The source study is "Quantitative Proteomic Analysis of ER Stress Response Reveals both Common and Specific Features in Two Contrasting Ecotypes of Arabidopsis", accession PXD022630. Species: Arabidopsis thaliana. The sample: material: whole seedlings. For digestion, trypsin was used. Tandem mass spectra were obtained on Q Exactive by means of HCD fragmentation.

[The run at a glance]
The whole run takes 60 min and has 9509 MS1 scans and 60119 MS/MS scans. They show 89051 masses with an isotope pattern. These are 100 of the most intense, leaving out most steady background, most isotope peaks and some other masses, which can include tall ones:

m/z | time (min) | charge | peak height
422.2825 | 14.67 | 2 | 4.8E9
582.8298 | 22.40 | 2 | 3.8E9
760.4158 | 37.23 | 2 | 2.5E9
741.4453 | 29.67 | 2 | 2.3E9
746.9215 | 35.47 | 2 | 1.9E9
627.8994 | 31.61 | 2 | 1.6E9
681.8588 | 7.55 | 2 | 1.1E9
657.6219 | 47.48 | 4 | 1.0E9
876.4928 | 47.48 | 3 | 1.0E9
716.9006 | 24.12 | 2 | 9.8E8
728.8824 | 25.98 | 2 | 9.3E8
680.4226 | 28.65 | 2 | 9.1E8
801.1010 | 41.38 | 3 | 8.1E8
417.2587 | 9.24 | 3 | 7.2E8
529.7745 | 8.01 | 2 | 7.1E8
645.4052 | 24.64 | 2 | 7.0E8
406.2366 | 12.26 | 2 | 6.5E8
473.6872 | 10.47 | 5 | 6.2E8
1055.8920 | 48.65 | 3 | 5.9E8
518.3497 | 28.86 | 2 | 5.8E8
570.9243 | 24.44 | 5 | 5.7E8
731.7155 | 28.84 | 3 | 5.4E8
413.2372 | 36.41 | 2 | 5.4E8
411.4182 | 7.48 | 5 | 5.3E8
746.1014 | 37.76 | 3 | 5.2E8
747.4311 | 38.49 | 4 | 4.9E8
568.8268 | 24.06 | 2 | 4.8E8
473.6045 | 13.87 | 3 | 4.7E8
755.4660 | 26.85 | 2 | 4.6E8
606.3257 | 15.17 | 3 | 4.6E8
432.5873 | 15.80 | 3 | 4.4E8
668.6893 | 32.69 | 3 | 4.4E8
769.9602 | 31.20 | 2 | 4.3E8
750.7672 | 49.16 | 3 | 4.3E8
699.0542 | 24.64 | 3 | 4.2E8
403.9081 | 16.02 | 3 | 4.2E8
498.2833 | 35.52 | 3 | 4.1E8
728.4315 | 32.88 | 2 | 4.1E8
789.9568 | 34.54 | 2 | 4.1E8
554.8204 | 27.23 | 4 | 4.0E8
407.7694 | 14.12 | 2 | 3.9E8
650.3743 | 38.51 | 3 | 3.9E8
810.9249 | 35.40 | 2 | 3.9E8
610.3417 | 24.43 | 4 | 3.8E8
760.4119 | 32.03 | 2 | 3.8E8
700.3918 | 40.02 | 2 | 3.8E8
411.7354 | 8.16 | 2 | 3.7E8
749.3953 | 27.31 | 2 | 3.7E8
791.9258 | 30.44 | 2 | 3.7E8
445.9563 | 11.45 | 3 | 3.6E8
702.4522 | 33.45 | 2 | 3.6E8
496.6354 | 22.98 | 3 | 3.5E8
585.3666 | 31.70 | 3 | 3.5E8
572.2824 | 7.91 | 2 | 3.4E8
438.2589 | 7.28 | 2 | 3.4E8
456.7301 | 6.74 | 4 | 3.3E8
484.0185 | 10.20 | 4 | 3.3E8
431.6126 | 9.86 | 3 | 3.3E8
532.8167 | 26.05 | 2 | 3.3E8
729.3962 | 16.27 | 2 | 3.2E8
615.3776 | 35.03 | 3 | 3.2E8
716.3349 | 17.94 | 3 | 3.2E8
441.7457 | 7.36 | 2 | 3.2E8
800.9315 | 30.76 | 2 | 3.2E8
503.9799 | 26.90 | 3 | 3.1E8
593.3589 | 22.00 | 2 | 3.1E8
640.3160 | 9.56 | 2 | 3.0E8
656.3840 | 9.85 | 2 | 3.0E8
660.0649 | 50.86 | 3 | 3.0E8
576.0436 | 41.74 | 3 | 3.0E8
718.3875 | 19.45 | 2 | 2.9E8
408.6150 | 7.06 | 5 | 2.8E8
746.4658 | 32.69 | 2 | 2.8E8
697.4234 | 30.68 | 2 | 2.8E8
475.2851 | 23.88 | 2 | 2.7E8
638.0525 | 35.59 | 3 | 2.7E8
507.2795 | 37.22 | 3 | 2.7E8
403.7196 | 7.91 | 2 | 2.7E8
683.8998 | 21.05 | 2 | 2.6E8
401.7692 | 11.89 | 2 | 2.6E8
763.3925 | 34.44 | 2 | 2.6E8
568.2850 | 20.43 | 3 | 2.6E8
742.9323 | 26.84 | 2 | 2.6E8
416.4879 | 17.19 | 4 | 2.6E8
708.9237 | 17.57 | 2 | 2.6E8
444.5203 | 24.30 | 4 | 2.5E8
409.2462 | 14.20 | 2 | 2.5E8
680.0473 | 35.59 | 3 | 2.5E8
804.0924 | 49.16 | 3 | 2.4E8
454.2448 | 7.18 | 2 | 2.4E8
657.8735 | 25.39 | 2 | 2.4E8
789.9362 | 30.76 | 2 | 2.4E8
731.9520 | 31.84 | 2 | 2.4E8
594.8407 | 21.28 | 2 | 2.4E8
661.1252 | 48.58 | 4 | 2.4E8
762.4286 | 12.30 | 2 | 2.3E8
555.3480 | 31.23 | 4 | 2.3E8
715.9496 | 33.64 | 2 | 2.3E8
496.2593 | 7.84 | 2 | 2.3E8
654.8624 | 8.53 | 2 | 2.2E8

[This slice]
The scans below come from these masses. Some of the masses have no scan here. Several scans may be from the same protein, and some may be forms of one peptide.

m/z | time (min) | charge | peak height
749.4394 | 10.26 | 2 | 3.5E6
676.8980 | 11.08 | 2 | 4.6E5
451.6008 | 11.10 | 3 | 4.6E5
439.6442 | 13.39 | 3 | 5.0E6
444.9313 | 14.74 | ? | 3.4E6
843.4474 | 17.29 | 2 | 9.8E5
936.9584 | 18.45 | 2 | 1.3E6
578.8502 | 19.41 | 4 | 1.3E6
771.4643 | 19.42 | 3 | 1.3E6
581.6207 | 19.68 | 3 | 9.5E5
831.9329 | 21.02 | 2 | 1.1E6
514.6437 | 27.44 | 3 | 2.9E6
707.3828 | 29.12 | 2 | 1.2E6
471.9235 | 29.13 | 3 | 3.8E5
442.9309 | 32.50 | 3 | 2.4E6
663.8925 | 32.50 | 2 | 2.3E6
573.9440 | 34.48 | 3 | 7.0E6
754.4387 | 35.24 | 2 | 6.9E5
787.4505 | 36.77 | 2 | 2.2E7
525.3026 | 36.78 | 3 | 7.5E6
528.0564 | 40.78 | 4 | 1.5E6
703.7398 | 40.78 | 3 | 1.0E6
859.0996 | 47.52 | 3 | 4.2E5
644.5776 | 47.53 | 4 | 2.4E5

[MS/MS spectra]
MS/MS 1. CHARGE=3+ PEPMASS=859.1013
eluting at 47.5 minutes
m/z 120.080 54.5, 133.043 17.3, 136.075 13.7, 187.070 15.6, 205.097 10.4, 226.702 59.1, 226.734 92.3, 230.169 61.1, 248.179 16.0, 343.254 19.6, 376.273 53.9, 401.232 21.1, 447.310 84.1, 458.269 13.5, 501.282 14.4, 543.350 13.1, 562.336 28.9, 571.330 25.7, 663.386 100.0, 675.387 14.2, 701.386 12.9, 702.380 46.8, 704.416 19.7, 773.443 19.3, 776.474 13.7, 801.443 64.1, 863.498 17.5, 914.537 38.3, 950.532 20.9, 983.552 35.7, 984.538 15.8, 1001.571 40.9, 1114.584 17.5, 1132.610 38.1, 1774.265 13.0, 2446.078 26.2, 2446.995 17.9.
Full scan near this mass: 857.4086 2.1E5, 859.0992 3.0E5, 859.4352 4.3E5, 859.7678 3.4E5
Fragment ions:
m/z 120.080: imm F
m/z 133.043: imm C(cam)
m/z 187.070: internal-GE
m/z 205.097: internal-FG
m/z 230.169: whole tag
m/z 343.254: b1
m/z 376.273: y1
m/z 447.310: y2
m/z 543.350: a3
m/z 562.336: y3
m/z 571.330: b3
m/z 663.386: y4
m/z 702.380: b4
m/z 773.443: a5
m/z 776.474: y5
m/z 801.443: b5
m/z 863.498: y6
m/z 914.537: b6
m/z 950.532: y7
m/z 983.552: b7-H2O
m/z 984.538: b7-NH3
m/z 1001.571: b7
m/z 1114.584: b8-H2O
m/z 1132.610: b8
Peptide: (+229.16)-LNNMVISMFGEC(+57.02)SSITDAK(+229.16)
Assignment confidence: near certain
Close rivals: nothing close

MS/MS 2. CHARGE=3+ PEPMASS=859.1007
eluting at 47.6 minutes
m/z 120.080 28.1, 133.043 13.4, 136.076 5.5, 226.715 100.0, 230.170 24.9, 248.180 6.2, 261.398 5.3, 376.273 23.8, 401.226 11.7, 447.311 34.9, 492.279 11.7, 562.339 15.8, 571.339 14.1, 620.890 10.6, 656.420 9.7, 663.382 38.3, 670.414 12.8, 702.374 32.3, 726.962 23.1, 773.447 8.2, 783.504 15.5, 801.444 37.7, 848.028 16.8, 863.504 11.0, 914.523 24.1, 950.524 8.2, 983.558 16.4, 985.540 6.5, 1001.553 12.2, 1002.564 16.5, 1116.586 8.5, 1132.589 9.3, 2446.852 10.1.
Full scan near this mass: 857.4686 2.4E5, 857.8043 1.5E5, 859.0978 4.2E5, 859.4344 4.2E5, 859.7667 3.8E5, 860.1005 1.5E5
Same precursor as scan 1 and at about the same time. The peaks in common include scan 1's b7, b8, y1, y2, y3, y4, y6 and y7.
Fragment ions:
m/z 120.080: imm F
m/z 133.043: imm C(cam)
m/z 230.170: whole tag
m/z 376.273: y1
m/z 447.311: y2
m/z 562.339: y3
m/z 571.339: b3
m/z 663.382: y4
m/z 702.374: b4
m/z 773.447: a5
m/z 801.444: b5
m/z 863.504: y6
m/z 914.523: b6
m/z 950.524: y7
m/z 983.558: b7-H2O
m/z 1001.553: b7
m/z 1132.589: b8
Peptide: (+229.16)-LNNMVISMFGEC(+57.02)SSITDAK(+229.16)
Assignment confidence: near certain
Close rivals: nothing close

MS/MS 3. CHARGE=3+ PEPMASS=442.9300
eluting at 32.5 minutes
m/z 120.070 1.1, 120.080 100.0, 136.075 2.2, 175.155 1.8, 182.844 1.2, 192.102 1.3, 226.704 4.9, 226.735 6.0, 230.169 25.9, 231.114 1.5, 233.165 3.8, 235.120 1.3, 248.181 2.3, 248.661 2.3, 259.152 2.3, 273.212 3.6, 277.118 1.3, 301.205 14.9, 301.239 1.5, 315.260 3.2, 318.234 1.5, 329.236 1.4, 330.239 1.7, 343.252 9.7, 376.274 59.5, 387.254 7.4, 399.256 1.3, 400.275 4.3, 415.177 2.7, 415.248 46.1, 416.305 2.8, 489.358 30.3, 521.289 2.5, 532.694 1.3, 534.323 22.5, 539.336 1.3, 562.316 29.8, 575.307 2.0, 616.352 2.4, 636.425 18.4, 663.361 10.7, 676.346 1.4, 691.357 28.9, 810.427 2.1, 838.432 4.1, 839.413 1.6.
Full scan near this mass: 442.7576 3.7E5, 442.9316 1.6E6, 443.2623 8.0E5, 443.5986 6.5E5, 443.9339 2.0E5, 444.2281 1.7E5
Fragment ions:
m/z 120.080: imm F
m/z 230.169: whole tag
m/z 273.212: a1
m/z 277.118: internal-FE
m/z 301.205: b1
m/z 376.274: y1
m/z 387.254: a2
m/z 415.248: b2
m/z 489.358: y2
m/z 534.323: a3
m/z 562.316: b3
m/z 636.425: y3
m/z 663.361: a4
m/z 691.357: b4
m/z 810.427: a5
m/z 838.432: b5
Peptide: (+229.16)-ANFEFLK(+229.16)
Assignment confidence: near certain
Close rivals: nothing close

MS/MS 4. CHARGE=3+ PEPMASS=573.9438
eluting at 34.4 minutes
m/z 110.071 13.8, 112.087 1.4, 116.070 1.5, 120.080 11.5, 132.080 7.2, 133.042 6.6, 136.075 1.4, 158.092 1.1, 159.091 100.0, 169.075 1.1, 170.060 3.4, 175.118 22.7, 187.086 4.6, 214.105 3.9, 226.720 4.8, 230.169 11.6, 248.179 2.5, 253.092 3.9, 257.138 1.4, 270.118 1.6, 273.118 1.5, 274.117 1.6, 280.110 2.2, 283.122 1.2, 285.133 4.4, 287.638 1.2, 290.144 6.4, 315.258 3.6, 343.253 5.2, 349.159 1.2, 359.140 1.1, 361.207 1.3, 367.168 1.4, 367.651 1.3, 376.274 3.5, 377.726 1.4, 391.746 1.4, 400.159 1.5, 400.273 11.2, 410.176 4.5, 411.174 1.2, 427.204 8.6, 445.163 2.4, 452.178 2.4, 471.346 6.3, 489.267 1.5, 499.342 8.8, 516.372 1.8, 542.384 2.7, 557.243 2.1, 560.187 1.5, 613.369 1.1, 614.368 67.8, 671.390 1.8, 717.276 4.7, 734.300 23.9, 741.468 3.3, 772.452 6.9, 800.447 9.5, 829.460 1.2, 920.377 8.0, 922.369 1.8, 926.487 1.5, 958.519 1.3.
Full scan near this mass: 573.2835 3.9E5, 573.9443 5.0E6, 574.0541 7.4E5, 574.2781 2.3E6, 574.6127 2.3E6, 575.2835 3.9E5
Fragment ions:
m/z 110.071: imm H
m/z 112.087: imm R-NH3
m/z 120.080: imm F
m/z 133.042: imm C(cam)
m/z 158.092: y1-NH3
m/z 159.091: imm W
m/z 175.118: y1
m/z 214.105: y3(2+)
m/z 230.169: whole tag
m/z 253.092: internal-HD
m/z 257.138: internal-FH-CO
m/z 273.118: y2-NH3
m/z 285.133: internal-FH
m/z 287.638: y4(2+)
m/z 290.144: y2
m/z 315.258: a1
m/z 343.253: b1
m/z 359.140: y5-NH3(2+)
m/z 367.651: y5(2+)
m/z 400.159: internal-FHD
m/z 400.273: b2
m/z 410.176: y3-NH3
m/z 411.174: y3-NH3 isotope
m/z 427.204: y3
m/z 445.163: internal-C(+57.02)FH
m/z 452.178: y6-NH3(2+)
m/z 471.346: a3
m/z 499.342: b3
m/z 557.243: y4-NH3
m/z 560.187: internal-C(+57.02)FHD
m/z 614.368: b4
m/z 717.276: y5-NH3
m/z 734.300: y5
m/z 772.452: a5
m/z 800.447: b5
m/z 920.377: y6
Peptide: (+229.16)-LGVDWWC(+57.02)FHDR
Assignment confidence: near certain
Close rivals: nothing close

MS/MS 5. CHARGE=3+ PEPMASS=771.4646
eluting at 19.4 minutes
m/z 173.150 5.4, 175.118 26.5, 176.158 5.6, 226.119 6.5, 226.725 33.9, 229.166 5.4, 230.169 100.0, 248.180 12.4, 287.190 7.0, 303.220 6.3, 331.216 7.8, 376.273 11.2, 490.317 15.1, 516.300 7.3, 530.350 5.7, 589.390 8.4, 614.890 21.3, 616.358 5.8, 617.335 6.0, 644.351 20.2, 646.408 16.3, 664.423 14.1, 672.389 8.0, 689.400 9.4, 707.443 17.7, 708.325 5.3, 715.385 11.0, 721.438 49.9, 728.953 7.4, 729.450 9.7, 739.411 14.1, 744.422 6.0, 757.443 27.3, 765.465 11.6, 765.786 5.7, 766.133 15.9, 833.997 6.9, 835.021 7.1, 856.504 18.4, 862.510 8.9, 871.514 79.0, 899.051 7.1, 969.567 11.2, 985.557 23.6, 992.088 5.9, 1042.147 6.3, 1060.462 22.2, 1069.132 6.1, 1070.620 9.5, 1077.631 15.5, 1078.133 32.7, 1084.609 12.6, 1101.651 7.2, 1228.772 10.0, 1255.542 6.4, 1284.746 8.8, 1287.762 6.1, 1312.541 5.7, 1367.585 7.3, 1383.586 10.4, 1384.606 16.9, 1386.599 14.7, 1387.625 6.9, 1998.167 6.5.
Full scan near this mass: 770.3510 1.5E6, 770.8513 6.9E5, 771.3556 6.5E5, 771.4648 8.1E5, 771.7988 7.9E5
Fragment ions:
m/z 226.119: internal-PQ
m/z 230.169: whole tag
m/z 303.220: a1
m/z 331.216: b1
m/z 376.273: y1
m/z 490.317: y2
m/z 516.300: b3
m/z 589.390: y3
m/z 614.890: y7(2+)
m/z 616.358: a4
m/z 644.351: b4
m/z 646.408: y4
m/z 664.423: y8(2+)
m/z 721.438: b9(2+)
m/z 728.953: y9(2+)
m/z 729.450: a5
m/z 757.443: b5
m/z 765.465: parent-H2O(3+)
m/z 765.786: parent-NH3(3+)
m/z 833.997: b11(2+)
m/z 835.021: y11(2+)
m/z 856.504: b6
m/z 862.510: b12(2+)
m/z 871.514: y6
m/z 899.051: y12(2+)
m/z 985.557: b7
m/z 1084.609: b8
m/z 1228.772: y7
Peptide: (+229.16)-TGQQLVEVK(+229.16)PQGVNK(+229.16)
Assignment confidence: near certain
Close rivals: nothing close

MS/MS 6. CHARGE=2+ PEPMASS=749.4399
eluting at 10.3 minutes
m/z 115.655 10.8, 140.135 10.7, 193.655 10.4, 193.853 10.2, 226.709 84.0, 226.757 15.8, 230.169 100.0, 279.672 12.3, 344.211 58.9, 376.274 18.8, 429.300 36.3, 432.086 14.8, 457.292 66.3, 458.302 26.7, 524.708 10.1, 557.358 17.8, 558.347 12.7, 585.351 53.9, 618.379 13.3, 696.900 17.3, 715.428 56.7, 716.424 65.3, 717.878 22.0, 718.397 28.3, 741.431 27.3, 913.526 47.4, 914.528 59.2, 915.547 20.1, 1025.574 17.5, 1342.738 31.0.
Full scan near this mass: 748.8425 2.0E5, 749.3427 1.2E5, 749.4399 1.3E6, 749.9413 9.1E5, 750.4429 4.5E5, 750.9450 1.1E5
Fragment ions:
m/z 230.169: whole tag
m/z 344.211: b1
m/z 376.274: y1
m/z 429.300: a2
m/z 457.292: b2
m/z 458.302: b2 isotope
m/z 557.358: a3
m/z 585.351: b3
m/z 618.379: y3
m/z 715.428: y4
m/z 913.526: y6
Peptide: (+229.16)-NLQPTPNQK(+229.16)
Assignment confidence: near certain
Close rivals: nothing close

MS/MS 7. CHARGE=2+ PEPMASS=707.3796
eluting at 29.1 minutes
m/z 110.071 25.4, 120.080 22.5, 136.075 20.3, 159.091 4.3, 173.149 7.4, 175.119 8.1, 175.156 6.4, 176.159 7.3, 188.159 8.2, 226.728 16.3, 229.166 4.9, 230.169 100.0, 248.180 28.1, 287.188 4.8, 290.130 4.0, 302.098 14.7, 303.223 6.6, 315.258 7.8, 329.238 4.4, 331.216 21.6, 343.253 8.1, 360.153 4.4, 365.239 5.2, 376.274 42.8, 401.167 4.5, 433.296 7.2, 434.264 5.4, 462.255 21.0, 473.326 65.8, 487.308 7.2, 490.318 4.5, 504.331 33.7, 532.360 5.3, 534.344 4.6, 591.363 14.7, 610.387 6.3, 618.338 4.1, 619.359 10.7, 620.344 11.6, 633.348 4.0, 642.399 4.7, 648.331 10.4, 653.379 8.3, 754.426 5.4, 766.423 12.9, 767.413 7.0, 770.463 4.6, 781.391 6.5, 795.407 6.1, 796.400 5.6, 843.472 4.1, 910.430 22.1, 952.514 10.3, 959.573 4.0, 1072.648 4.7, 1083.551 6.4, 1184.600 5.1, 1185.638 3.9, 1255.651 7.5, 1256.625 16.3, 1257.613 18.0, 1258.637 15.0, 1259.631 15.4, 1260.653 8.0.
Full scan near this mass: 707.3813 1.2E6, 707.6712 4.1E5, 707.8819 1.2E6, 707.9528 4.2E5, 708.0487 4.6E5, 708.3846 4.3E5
Fragment ions:
m/z 120.080: imm F
m/z 159.091: imm W
m/z 230.169: whole tag
m/z 303.223: a1
m/z 331.216: b1
m/z 376.274: y1
m/z 434.264: a2
m/z 462.255: b2
m/z 487.308: y2-NH3
m/z 504.331: y2
m/z 619.359: y3
m/z 620.344: a3
m/z 648.331: b3
m/z 766.423: y4
m/z 767.413: a4
m/z 795.407: b4
m/z 796.400: b4 isotope
m/z 910.430: b5
m/z 952.514: y5
m/z 1083.551: y6
Peptide: (+229.16)-TMWFDQK(+229.16)
Assignment confidence: near certain
Close rivals: nothing close

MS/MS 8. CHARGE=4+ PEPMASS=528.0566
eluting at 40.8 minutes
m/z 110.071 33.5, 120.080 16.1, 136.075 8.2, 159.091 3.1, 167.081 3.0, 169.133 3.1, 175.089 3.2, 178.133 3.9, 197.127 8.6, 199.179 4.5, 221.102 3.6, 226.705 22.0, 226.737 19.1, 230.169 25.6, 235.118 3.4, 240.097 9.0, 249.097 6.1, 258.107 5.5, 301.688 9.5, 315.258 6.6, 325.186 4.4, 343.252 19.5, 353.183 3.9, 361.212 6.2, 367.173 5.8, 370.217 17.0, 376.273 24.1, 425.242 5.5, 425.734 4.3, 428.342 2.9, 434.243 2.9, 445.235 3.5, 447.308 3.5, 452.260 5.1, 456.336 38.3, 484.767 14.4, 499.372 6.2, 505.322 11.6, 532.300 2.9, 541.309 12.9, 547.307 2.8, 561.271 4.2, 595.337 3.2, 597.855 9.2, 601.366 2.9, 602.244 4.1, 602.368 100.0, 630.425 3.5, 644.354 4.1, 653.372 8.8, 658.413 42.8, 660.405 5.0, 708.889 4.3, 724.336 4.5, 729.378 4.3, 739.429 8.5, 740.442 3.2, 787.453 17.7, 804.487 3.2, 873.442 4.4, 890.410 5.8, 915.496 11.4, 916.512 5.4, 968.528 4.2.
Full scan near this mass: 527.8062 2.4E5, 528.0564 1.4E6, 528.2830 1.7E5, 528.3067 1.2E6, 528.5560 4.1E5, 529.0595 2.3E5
Fragment ions:
m/z 110.071: imm H
m/z 230.169: whole tag
m/z 235.118: internal-HP
m/z 240.097: internal-EQ-H2O
m/z 258.107: internal-EQ
m/z 301.688: y3(2+)
m/z 315.258: a1
m/z 343.252: b1
m/z 361.212: y7(3+)
m/z 367.173: internal-TQH
m/z 370.217: y4(2+)
m/z 376.273: y1
m/z 425.242: y5-H2O(2+)
m/z 425.734: y5-NH3(2+)
m/z 428.342: a2
m/z 434.243: y5(2+)
m/z 456.336: b2
m/z 484.767: y6(2+)
m/z 499.372: a3
m/z 505.322: y2
m/z 532.300: y7-H2O(2+)
m/z 541.309: y7(2+)
m/z 597.855: y8(2+)
m/z 602.368: y3
m/z 630.425: a4
m/z 653.372: y9-NH3(2+)
m/z 658.413: b4
m/z 739.429: y4
m/z 740.442: y4 isotope
m/z 787.453: b5
m/z 915.496: b6
m/z 916.512: b6 isotope
m/z 968.528: y6
Peptide: (+229.16)-LLAMEQLLTQHPEK(+229.16)
Assignment confidence: near certain
Close rivals: nothing close

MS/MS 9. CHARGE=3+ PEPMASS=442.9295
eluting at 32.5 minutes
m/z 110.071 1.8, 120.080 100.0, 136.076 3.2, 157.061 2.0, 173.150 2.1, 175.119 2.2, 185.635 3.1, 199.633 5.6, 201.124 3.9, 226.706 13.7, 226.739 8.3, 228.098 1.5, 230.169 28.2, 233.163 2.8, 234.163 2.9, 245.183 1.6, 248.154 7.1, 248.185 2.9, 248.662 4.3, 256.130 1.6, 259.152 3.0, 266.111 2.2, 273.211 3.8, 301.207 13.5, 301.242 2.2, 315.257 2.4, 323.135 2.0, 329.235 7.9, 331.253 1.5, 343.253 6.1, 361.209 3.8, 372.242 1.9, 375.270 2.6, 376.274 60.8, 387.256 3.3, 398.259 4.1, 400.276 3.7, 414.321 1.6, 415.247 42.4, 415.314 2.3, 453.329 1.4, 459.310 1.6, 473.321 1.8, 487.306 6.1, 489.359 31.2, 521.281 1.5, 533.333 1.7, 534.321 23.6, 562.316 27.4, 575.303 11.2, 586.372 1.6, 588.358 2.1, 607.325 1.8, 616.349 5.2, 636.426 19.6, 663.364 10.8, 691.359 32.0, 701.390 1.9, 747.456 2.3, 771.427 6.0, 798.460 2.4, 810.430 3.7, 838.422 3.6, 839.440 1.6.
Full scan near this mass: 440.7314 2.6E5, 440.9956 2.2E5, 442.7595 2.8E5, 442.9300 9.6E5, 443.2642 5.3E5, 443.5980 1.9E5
Same precursor as scan 3 and at about the same time. The peaks in common include scan 3's b1, b2, b3, b4, b5, y1, y2 and y3.
Fragment ions:
m/z 120.080: imm F
m/z 230.169: whole tag
m/z 245.183: y2(2+)
m/z 273.211: a1
m/z 301.207: b1
m/z 376.274: y1
m/z 387.256: a2
m/z 415.247: b2
m/z 489.359: y2
m/z 534.321: a3
m/z 562.316: b3
m/z 636.426: y3
m/z 663.364: a4
m/z 691.359: b4
m/z 747.456: y4-H2O
m/z 810.430: a5
m/z 838.422: b5
Peptide: (+229.16)-ANFEFLK(+229.16)
Assignment confidence: near certain
Close rivals: nothing close

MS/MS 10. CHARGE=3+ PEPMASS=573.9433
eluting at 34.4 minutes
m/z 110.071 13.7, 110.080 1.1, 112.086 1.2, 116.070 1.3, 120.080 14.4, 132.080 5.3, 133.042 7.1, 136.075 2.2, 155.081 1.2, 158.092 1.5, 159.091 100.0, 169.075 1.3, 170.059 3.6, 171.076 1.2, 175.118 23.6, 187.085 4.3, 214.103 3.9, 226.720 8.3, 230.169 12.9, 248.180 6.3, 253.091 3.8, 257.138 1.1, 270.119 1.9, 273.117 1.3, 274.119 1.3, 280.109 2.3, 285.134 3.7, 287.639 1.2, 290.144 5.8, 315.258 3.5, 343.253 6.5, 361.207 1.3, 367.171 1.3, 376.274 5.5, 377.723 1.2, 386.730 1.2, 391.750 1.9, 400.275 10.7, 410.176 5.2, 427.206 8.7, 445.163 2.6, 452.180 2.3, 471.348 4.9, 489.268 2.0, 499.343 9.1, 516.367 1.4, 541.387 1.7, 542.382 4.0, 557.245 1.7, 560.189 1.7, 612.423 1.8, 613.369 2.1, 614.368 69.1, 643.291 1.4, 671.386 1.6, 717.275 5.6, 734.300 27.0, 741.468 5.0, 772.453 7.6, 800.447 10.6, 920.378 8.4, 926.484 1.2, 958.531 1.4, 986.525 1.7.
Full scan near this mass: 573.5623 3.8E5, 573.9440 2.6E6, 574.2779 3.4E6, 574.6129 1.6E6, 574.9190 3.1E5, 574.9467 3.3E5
The same precursor as scan 4 and at about the same time. Recurring here: scan 4's b5, y1, y2, y3, y3(2+), y4(2+), y5 and y6.
Fragment ions:
m/z 110.071: imm H
m/z 112.086: imm R-NH3
m/z 120.080: imm F
m/z 133.042: imm C(cam)
m/z 158.092: y1-NH3
m/z 159.091: imm W
m/z 175.118: y1
m/z 214.103: y3(2+)
m/z 230.169: whole tag
m/z 253.091: internal-HD
m/z 257.138: internal-FH-CO
m/z 273.117: y2-NH3
m/z 285.134: internal-FH
m/z 287.639: y4(2+)
m/z 290.144: y2
m/z 315.258: a1
m/z 343.253: b1
m/z 400.275: b2
m/z 410.176: y3-NH3
m/z 427.206: y3
m/z 445.163: internal-C(+57.02)FH
m/z 452.180: y6-NH3(2+)
m/z 471.348: a3
m/z 499.343: b3
m/z 557.245: y4-NH3
m/z 560.189: internal-C(+57.02)FHD
m/z 614.368: b4
m/z 717.275: y5-NH3
m/z 734.300: y5
m/z 772.453: a5
m/z 800.447: b5
m/z 920.378: y6
m/z 958.531: a6
m/z 986.525: b6
Peptide: (+229.16)-LGVDWWC(+57.02)FHDR
Assignment confidence: near certain
Close rivals: nothing close

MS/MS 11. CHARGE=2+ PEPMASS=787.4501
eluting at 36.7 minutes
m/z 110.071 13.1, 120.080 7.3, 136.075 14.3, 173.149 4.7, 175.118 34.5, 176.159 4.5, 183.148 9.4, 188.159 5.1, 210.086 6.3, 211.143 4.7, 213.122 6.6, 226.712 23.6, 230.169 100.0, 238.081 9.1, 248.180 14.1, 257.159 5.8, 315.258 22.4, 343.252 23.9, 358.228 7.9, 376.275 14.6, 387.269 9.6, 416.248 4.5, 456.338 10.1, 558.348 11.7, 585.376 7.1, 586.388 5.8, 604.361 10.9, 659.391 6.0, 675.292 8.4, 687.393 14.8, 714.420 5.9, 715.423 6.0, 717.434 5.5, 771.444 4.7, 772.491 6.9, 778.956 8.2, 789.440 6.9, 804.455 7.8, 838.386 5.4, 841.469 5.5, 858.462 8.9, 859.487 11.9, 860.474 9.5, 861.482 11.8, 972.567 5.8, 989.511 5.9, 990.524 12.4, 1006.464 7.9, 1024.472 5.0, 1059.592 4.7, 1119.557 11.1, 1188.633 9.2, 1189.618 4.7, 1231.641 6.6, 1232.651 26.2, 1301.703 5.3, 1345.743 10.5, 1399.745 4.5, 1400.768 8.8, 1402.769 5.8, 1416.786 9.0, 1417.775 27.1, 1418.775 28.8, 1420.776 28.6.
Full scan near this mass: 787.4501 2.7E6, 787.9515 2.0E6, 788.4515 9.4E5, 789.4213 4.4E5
Fragment ions:
m/z 175.118: y1
m/z 230.169: whole tag
m/z 257.159: y2-NH3
m/z 315.258: a1
m/z 343.252: b1
m/z 387.269: y3
m/z 456.338: b2
m/z 585.376: b3
m/z 714.420: b4
m/z 771.444: b5
m/z 858.462: b6
m/z 860.474: y8
m/z 989.511: y9
m/z 1231.641: y11
Peptide: (+229.16)-ILEEGSLSELVR
Assignment confidence: near certain
Close rivals: nothing close

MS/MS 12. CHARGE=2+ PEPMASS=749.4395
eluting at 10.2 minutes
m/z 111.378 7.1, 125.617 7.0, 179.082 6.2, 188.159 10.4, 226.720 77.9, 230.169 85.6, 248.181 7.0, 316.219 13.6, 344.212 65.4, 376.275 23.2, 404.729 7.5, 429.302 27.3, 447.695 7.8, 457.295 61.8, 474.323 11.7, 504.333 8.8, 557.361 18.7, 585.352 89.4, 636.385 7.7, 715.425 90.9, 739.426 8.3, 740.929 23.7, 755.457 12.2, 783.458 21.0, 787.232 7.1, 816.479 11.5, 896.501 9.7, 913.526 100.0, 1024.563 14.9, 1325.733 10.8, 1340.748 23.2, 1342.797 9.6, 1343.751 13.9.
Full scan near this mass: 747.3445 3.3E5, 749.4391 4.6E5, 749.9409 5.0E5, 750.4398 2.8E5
The same precursor as scan 6 and at about the same time. Recurring here: scan 6's b1, b2, b3, y1, y4 and y6.
Fragment ions:
m/z 230.169: whole tag
m/z 316.219: a1
m/z 344.212: b1
m/z 376.275: y1
m/z 429.302: a2
m/z 457.295: b2
m/z 504.333: y2
m/z 557.361: a3
m/z 585.352: b3
m/z 715.425: y4
m/z 740.929: parent-NH3(2+)
m/z 755.457: a5
m/z 783.458: b5
m/z 816.479: y5
m/z 896.501: y6-NH3
m/z 913.526: y6
m/z 1024.563: y7-NH3
Peptide: (+229.16)-NLQPTPNQK(+229.16)
Assignment confidence: near certain
Close rivals: nothing close

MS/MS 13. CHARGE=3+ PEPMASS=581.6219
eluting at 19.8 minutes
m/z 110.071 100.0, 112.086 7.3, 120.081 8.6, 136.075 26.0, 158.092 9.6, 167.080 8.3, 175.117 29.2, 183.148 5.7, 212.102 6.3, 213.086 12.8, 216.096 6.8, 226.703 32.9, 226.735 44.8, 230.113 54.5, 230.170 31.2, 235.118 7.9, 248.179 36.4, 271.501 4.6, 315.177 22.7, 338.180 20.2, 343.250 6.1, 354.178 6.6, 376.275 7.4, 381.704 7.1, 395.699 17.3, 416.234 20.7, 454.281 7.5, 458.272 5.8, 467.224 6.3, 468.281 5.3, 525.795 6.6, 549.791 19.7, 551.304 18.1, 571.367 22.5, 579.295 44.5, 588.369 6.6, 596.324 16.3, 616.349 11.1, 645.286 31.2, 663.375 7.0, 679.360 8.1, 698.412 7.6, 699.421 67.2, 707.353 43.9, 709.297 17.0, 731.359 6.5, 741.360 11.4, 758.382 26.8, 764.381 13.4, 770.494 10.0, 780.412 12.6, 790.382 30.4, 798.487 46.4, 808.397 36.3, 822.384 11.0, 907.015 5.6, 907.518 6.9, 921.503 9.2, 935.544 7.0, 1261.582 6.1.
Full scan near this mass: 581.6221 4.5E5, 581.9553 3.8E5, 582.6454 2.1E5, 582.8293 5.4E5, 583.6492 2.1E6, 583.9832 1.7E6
Fragment ions:
m/z 112.086: imm R-NH3
m/z 136.075: imm Y
m/z 158.092: y1-NH3
m/z 175.117: y1
m/z 230.170: whole tag
m/z 315.177: y3-CH4SO
m/z 416.234: b2
m/z 551.304: a3
m/z 579.295: b3
m/z 645.286: y6-CH4SO
m/z 679.360: a4
m/z 707.353: b4
m/z 709.297: y6
m/z 758.382: y7-CH4SO
m/z 780.412: a5
m/z 790.382: b5-H2O
m/z 808.397: b5
m/z 822.384: y7
m/z 921.503: b6
Peptide: (+229.16)-EGYQTLLNTDM(+15.99)GR
Assignment confidence: near certain
Close rivals: nothing close

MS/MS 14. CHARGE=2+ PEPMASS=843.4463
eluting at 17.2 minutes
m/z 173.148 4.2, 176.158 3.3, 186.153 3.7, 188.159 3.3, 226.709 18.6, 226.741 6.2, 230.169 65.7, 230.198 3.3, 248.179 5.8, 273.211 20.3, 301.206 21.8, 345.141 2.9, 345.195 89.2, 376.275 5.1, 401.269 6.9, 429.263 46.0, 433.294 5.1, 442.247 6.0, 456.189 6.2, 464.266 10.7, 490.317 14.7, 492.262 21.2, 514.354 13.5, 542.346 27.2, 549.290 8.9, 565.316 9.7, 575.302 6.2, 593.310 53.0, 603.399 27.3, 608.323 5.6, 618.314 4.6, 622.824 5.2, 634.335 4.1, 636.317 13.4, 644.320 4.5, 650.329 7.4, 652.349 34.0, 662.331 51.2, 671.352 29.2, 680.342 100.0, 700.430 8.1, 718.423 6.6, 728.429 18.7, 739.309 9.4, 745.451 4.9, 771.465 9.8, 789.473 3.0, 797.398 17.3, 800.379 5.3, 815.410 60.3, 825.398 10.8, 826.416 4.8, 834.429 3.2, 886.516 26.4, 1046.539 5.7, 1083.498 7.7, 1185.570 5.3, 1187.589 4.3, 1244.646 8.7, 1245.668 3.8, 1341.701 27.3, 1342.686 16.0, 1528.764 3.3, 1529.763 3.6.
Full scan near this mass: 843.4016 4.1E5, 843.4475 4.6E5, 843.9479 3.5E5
Fragment ions:
m/z 230.169: whole tag
m/z 345.195: b1
m/z 376.275: y1
m/z 433.294: y2
m/z 442.247: b2
m/z 456.189: internal-PPTC(+57.02)
m/z 490.317: y3
m/z 603.399: y4
m/z 622.824: y10(2+)
m/z 671.352: y11(2+)
m/z 718.423: y5
m/z 789.473: y6
m/z 800.379: b5
m/z 834.429: parent-H2O(2+)
m/z 886.516: y7
m/z 1046.539: y8
m/z 1083.498: b8
m/z 1244.646: y10
m/z 1245.668: y10 isotope
m/z 1341.701: y11
m/z 1342.686: y11 isotope
Peptide: (+229.16)-DPPTC(+57.02)PADLGGK(+229.16)
Assignment confidence: near certain
Close rivals: nothing close

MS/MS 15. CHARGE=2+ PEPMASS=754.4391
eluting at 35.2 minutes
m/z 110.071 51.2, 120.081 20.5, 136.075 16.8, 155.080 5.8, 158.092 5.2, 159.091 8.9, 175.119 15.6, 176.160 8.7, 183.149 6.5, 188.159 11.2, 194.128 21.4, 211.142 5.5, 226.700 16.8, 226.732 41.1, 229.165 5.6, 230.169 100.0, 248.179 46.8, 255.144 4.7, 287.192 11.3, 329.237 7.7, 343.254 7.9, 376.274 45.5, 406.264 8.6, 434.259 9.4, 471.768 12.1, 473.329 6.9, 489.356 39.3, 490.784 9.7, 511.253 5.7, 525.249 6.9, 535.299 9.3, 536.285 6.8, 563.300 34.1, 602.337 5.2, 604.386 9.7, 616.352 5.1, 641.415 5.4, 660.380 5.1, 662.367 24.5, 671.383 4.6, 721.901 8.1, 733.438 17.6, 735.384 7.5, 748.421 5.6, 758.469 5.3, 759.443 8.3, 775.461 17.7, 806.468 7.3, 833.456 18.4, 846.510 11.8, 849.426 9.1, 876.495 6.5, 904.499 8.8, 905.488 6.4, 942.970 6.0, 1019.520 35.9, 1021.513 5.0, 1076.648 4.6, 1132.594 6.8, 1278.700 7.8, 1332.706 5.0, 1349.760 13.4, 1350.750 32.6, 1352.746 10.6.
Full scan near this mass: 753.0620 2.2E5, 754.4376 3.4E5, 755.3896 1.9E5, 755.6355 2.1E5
Fragment ions:
m/z 120.081: imm F
m/z 230.169: whole tag
m/z 287.192: b1
m/z 376.274: y1
m/z 406.264: a2
m/z 434.259: b2
m/z 489.356: y2
m/z 535.299: a3
m/z 563.300: b3
m/z 602.337: y8-H2O(2+)
m/z 604.386: y3
m/z 662.367: b4
m/z 733.438: y4
m/z 775.461: b5
m/z 846.510: y5
m/z 876.495: a6
m/z 904.499: b6
m/z 905.488: b6 isotope
m/z 1019.520: b7
m/z 1132.594: b8
Peptide: (+229.16)-GFEVIEDIK(+229.16)
Assignment confidence: near certain
Close rivals: nothing close

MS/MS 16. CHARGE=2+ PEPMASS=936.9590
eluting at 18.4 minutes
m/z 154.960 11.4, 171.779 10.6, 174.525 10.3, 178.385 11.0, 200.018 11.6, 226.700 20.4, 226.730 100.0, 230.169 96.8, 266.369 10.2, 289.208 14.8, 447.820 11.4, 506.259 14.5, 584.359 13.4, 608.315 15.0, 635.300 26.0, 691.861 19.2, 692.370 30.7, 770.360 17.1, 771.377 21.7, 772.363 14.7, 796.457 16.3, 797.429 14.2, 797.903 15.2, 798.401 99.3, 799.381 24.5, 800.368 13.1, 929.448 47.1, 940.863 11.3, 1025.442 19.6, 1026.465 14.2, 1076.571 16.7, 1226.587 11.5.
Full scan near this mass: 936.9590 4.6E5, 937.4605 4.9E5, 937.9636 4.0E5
Fragment ions: nothing assigned
Peptide: unidentified

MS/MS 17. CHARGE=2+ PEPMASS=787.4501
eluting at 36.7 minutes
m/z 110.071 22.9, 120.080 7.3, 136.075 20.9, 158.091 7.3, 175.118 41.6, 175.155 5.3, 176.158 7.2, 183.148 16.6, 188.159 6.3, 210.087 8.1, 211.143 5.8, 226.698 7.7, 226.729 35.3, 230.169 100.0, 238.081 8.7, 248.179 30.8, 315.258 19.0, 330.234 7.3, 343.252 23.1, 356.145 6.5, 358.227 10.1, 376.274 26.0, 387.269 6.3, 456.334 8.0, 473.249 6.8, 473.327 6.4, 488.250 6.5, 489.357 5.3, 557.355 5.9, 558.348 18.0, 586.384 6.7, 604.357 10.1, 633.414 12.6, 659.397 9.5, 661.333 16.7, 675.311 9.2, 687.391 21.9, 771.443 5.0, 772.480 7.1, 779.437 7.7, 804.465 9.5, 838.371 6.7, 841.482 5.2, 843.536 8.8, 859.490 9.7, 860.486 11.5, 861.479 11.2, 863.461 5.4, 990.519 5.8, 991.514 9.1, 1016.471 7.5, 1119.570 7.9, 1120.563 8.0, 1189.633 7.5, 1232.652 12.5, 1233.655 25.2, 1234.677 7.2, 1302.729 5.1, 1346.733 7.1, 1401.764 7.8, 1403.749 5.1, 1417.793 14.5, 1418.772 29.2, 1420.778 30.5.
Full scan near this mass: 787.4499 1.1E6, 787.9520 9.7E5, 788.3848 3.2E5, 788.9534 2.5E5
Same precursor as scan 11 and at about the same time. The peaks in common include that scan's b1, b2, b5, y1, y3 and y8.
Fragment ions:
m/z 158.091: y1-NH3
m/z 175.118: y1
m/z 230.169: whole tag
m/z 315.258: a1
m/z 343.252: b1
m/z 387.269: y3
m/z 456.334: b2
m/z 771.443: b5
m/z 860.486: y8
m/z 861.479: y8 isotope
Peptide: (+229.16)-ILEEGSLSELVR
Assignment confidence: very likely
Close rivals: nothing close

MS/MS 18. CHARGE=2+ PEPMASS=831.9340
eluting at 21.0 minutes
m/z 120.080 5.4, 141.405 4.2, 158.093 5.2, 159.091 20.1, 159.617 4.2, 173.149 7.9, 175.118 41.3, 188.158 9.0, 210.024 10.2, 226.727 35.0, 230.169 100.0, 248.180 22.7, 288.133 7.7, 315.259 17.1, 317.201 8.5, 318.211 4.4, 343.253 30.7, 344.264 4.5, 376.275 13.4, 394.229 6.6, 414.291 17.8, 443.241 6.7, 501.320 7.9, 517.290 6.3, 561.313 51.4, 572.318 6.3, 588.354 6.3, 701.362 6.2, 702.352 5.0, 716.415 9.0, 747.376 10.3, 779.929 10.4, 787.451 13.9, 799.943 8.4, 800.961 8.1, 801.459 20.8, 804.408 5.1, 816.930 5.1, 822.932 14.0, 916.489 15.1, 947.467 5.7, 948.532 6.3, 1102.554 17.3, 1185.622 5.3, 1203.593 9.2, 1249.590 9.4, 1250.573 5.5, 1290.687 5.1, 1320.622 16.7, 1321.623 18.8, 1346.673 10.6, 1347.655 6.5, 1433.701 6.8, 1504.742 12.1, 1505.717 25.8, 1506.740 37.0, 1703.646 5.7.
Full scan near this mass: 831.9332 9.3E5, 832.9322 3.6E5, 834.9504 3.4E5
Fragment ions:
m/z 158.093: y1-NH3
m/z 159.091: imm W
m/z 175.118: y1
m/z 230.169: whole tag
m/z 288.133: internal-TW
m/z 315.259: a1
m/z 343.253: b1
m/z 414.291: b2
m/z 443.241: y3-NH3
m/z 501.320: b3
m/z 561.313: y4
m/z 588.354: b4
m/z 716.415: b5
m/z 747.376: y6
m/z 787.451: b6
m/z 822.932: parent-H2O(2+)
m/z 916.489: b7
m/z 947.467: y8
m/z 1102.554: b9
m/z 1203.593: b10
m/z 1249.590: y11
m/z 1250.573: y11 isotope
m/z 1320.622: y12
m/z 1321.623: y12 isotope
Peptide: (+229.16)-LASSQAEADTWVR
Assignment confidence: near certain
Close rivals: nothing close

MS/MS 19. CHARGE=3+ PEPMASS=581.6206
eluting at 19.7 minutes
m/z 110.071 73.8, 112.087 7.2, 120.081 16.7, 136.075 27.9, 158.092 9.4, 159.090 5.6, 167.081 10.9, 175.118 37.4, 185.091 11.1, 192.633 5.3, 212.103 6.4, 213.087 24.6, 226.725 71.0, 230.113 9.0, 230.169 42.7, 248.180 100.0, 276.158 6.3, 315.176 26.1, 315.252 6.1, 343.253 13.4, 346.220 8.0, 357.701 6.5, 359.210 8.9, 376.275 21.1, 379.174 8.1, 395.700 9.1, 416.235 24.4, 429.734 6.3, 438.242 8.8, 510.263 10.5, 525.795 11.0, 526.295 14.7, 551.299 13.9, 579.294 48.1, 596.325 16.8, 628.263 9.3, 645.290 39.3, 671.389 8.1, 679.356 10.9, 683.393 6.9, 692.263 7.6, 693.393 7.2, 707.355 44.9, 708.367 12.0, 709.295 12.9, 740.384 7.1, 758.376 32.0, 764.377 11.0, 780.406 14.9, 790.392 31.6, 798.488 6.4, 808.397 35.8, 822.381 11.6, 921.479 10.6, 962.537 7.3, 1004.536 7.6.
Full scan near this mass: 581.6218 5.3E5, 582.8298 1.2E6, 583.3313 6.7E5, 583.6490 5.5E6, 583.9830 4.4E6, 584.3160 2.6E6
The same precursor as scan 13 and at about the same time. Recurring here: scan 13's b2, b3, b4, b5, y1, y6 and y7.
Fragment ions:
m/z 112.087: imm R-NH3
m/z 136.075: imm Y
m/z 158.092: y1-NH3
m/z 175.118: y1
m/z 230.169: whole tag
m/z 315.176: y3-CH4SO
m/z 359.210: b1
m/z 379.174: y3
m/z 416.235: b2
m/z 551.299: a3
m/z 579.294: b3
m/z 645.290: y6-CH4SO
m/z 679.356: a4
m/z 692.263: y6-NH3
m/z 707.355: b4
m/z 708.367: b4 isotope
m/z 709.295: y6
m/z 758.376: y7-CH4SO
m/z 780.406: a5
m/z 790.392: b5-H2O
m/z 808.397: b5
m/z 822.381: y7
m/z 921.479: b6
Peptide: (+229.16)-EGYQTLLNTDM(+15.99)GR
Assignment confidence: near certain
Close rivals: nothing close

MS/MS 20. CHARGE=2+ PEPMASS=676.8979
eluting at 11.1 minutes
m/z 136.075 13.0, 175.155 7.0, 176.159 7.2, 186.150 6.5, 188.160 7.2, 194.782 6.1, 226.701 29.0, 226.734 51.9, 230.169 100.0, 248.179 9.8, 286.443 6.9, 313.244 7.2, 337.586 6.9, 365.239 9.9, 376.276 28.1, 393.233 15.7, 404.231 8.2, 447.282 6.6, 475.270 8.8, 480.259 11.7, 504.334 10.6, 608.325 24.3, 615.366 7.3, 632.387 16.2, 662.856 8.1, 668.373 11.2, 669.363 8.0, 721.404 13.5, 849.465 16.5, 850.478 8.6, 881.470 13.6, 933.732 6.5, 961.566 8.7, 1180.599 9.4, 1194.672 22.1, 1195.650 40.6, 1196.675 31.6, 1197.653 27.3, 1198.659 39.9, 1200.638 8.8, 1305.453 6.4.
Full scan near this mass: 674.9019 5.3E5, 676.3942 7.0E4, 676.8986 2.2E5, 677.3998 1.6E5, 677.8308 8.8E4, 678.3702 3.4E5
Fragment ions:
m/z 136.075: imm Y
m/z 230.169: whole tag
m/z 365.239: a1
m/z 376.276: y1
m/z 393.233: b1
m/z 480.259: b2
m/z 504.334: y2
m/z 608.325: b3
m/z 615.366: y3-NH3
m/z 632.387: y3
m/z 668.373: parent-NH3(2+)
m/z 721.404: b4
m/z 849.465: b5
m/z 850.478: b5 isotope
Peptide: (+229.16)-YSQLQQK(+229.16)
Assignment confidence: near certain
Close rivals: nothing close

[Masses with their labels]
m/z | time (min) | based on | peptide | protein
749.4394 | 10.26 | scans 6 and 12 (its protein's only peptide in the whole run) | (+229.16)-NLQPTPNQK(+229.16) | Polyketide cyclase/dehydrase and lipid transport superfamily protein (Q94K52) (rests on one peptide)
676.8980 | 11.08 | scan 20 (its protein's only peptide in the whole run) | (+229.16)-YSQLQQK(+229.16) | Protein kinase superfamily protein (A0A1P8B4A5) (rests on one peptide)
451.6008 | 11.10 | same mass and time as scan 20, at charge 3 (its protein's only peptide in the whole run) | (+229.16)-YSQLQQK(+229.16) | Protein kinase superfamily protein (A0A1P8B4A5) (rests on one peptide)
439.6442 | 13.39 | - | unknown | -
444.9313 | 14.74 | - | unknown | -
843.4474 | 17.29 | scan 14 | (+229.16)-DPPTC(+57.02)PADLGGK(+229.16) | XYLA
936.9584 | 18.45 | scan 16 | unknown | -
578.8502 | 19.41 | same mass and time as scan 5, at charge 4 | (+229.16)-TGQQLVEVK(+229.16)PQGVNK(+229.16) | TPS5
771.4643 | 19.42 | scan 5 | (+229.16)-TGQQLVEVK(+229.16)PQGVNK(+229.16) | TPS5
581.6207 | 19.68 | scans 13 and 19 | (+229.16)-EGYQTLLNTDM(+15.99)GR | XYLA
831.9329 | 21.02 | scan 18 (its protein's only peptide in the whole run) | (+229.16)-LASSQAEADTWVR | BG3 (rests on one peptide)
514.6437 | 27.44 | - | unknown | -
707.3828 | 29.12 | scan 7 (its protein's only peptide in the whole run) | (+229.16)-TMWFDQK(+229.16) | DIR7 (rests on one peptide)
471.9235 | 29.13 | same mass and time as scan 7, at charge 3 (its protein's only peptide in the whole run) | (+229.16)-TMWFDQK(+229.16) | DIR7 (rests on one peptide)
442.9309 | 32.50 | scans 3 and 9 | (+229.16)-ANFEFLK(+229.16) | XYLA
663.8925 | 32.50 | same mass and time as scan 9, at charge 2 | (+229.16)-ANFEFLK(+229.16) | XYLA
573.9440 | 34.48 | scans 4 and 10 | (+229.16)-LGVDWWC(+57.02)FHDR | XYLA
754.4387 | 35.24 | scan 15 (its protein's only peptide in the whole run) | (+229.16)-GFEVIEDIK(+229.16) | PER10 (rests on one peptide)
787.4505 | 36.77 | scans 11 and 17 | (+229.16)-ILEEGSLSELVR | XYLA
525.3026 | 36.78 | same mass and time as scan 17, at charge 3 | (+229.16)-ILEEGSLSELVR | XYLA
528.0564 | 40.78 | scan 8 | (+229.16)-LLAMEQLLTQHPEK(+229.16) | TPS5
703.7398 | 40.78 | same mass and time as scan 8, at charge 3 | (+229.16)-LLAMEQLLTQHPEK(+229.16) | TPS5
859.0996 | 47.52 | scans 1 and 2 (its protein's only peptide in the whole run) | (+229.16)-LNNMVISMFGEC(+57.02)SSITDAK(+229.16) | PCMP-H66 (rests on one peptide)
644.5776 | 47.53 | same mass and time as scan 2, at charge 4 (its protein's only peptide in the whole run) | (+229.16)-LNNMVISMFGEC(+57.02)SSITDAK(+229.16) | PCMP-H66 (rests on one peptide)

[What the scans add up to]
- Scans 3, 4, 9, 10, 11, 13, 14, 17 and 19: 5 peptides of Xylose isomerase (XYLA, Q9FKK7). These scans cover residues 23-34, 126-132, 134-144, 233-245 and 414-425 of its 477 residues.
- Scans 5 and 8: 2 peptides of Alpha,alpha-trehalose-phosphate synthase [UDP-forming] 5 (TPS5, O23617). These scans cover residues 353-366 and 744-758 of its 862 residues.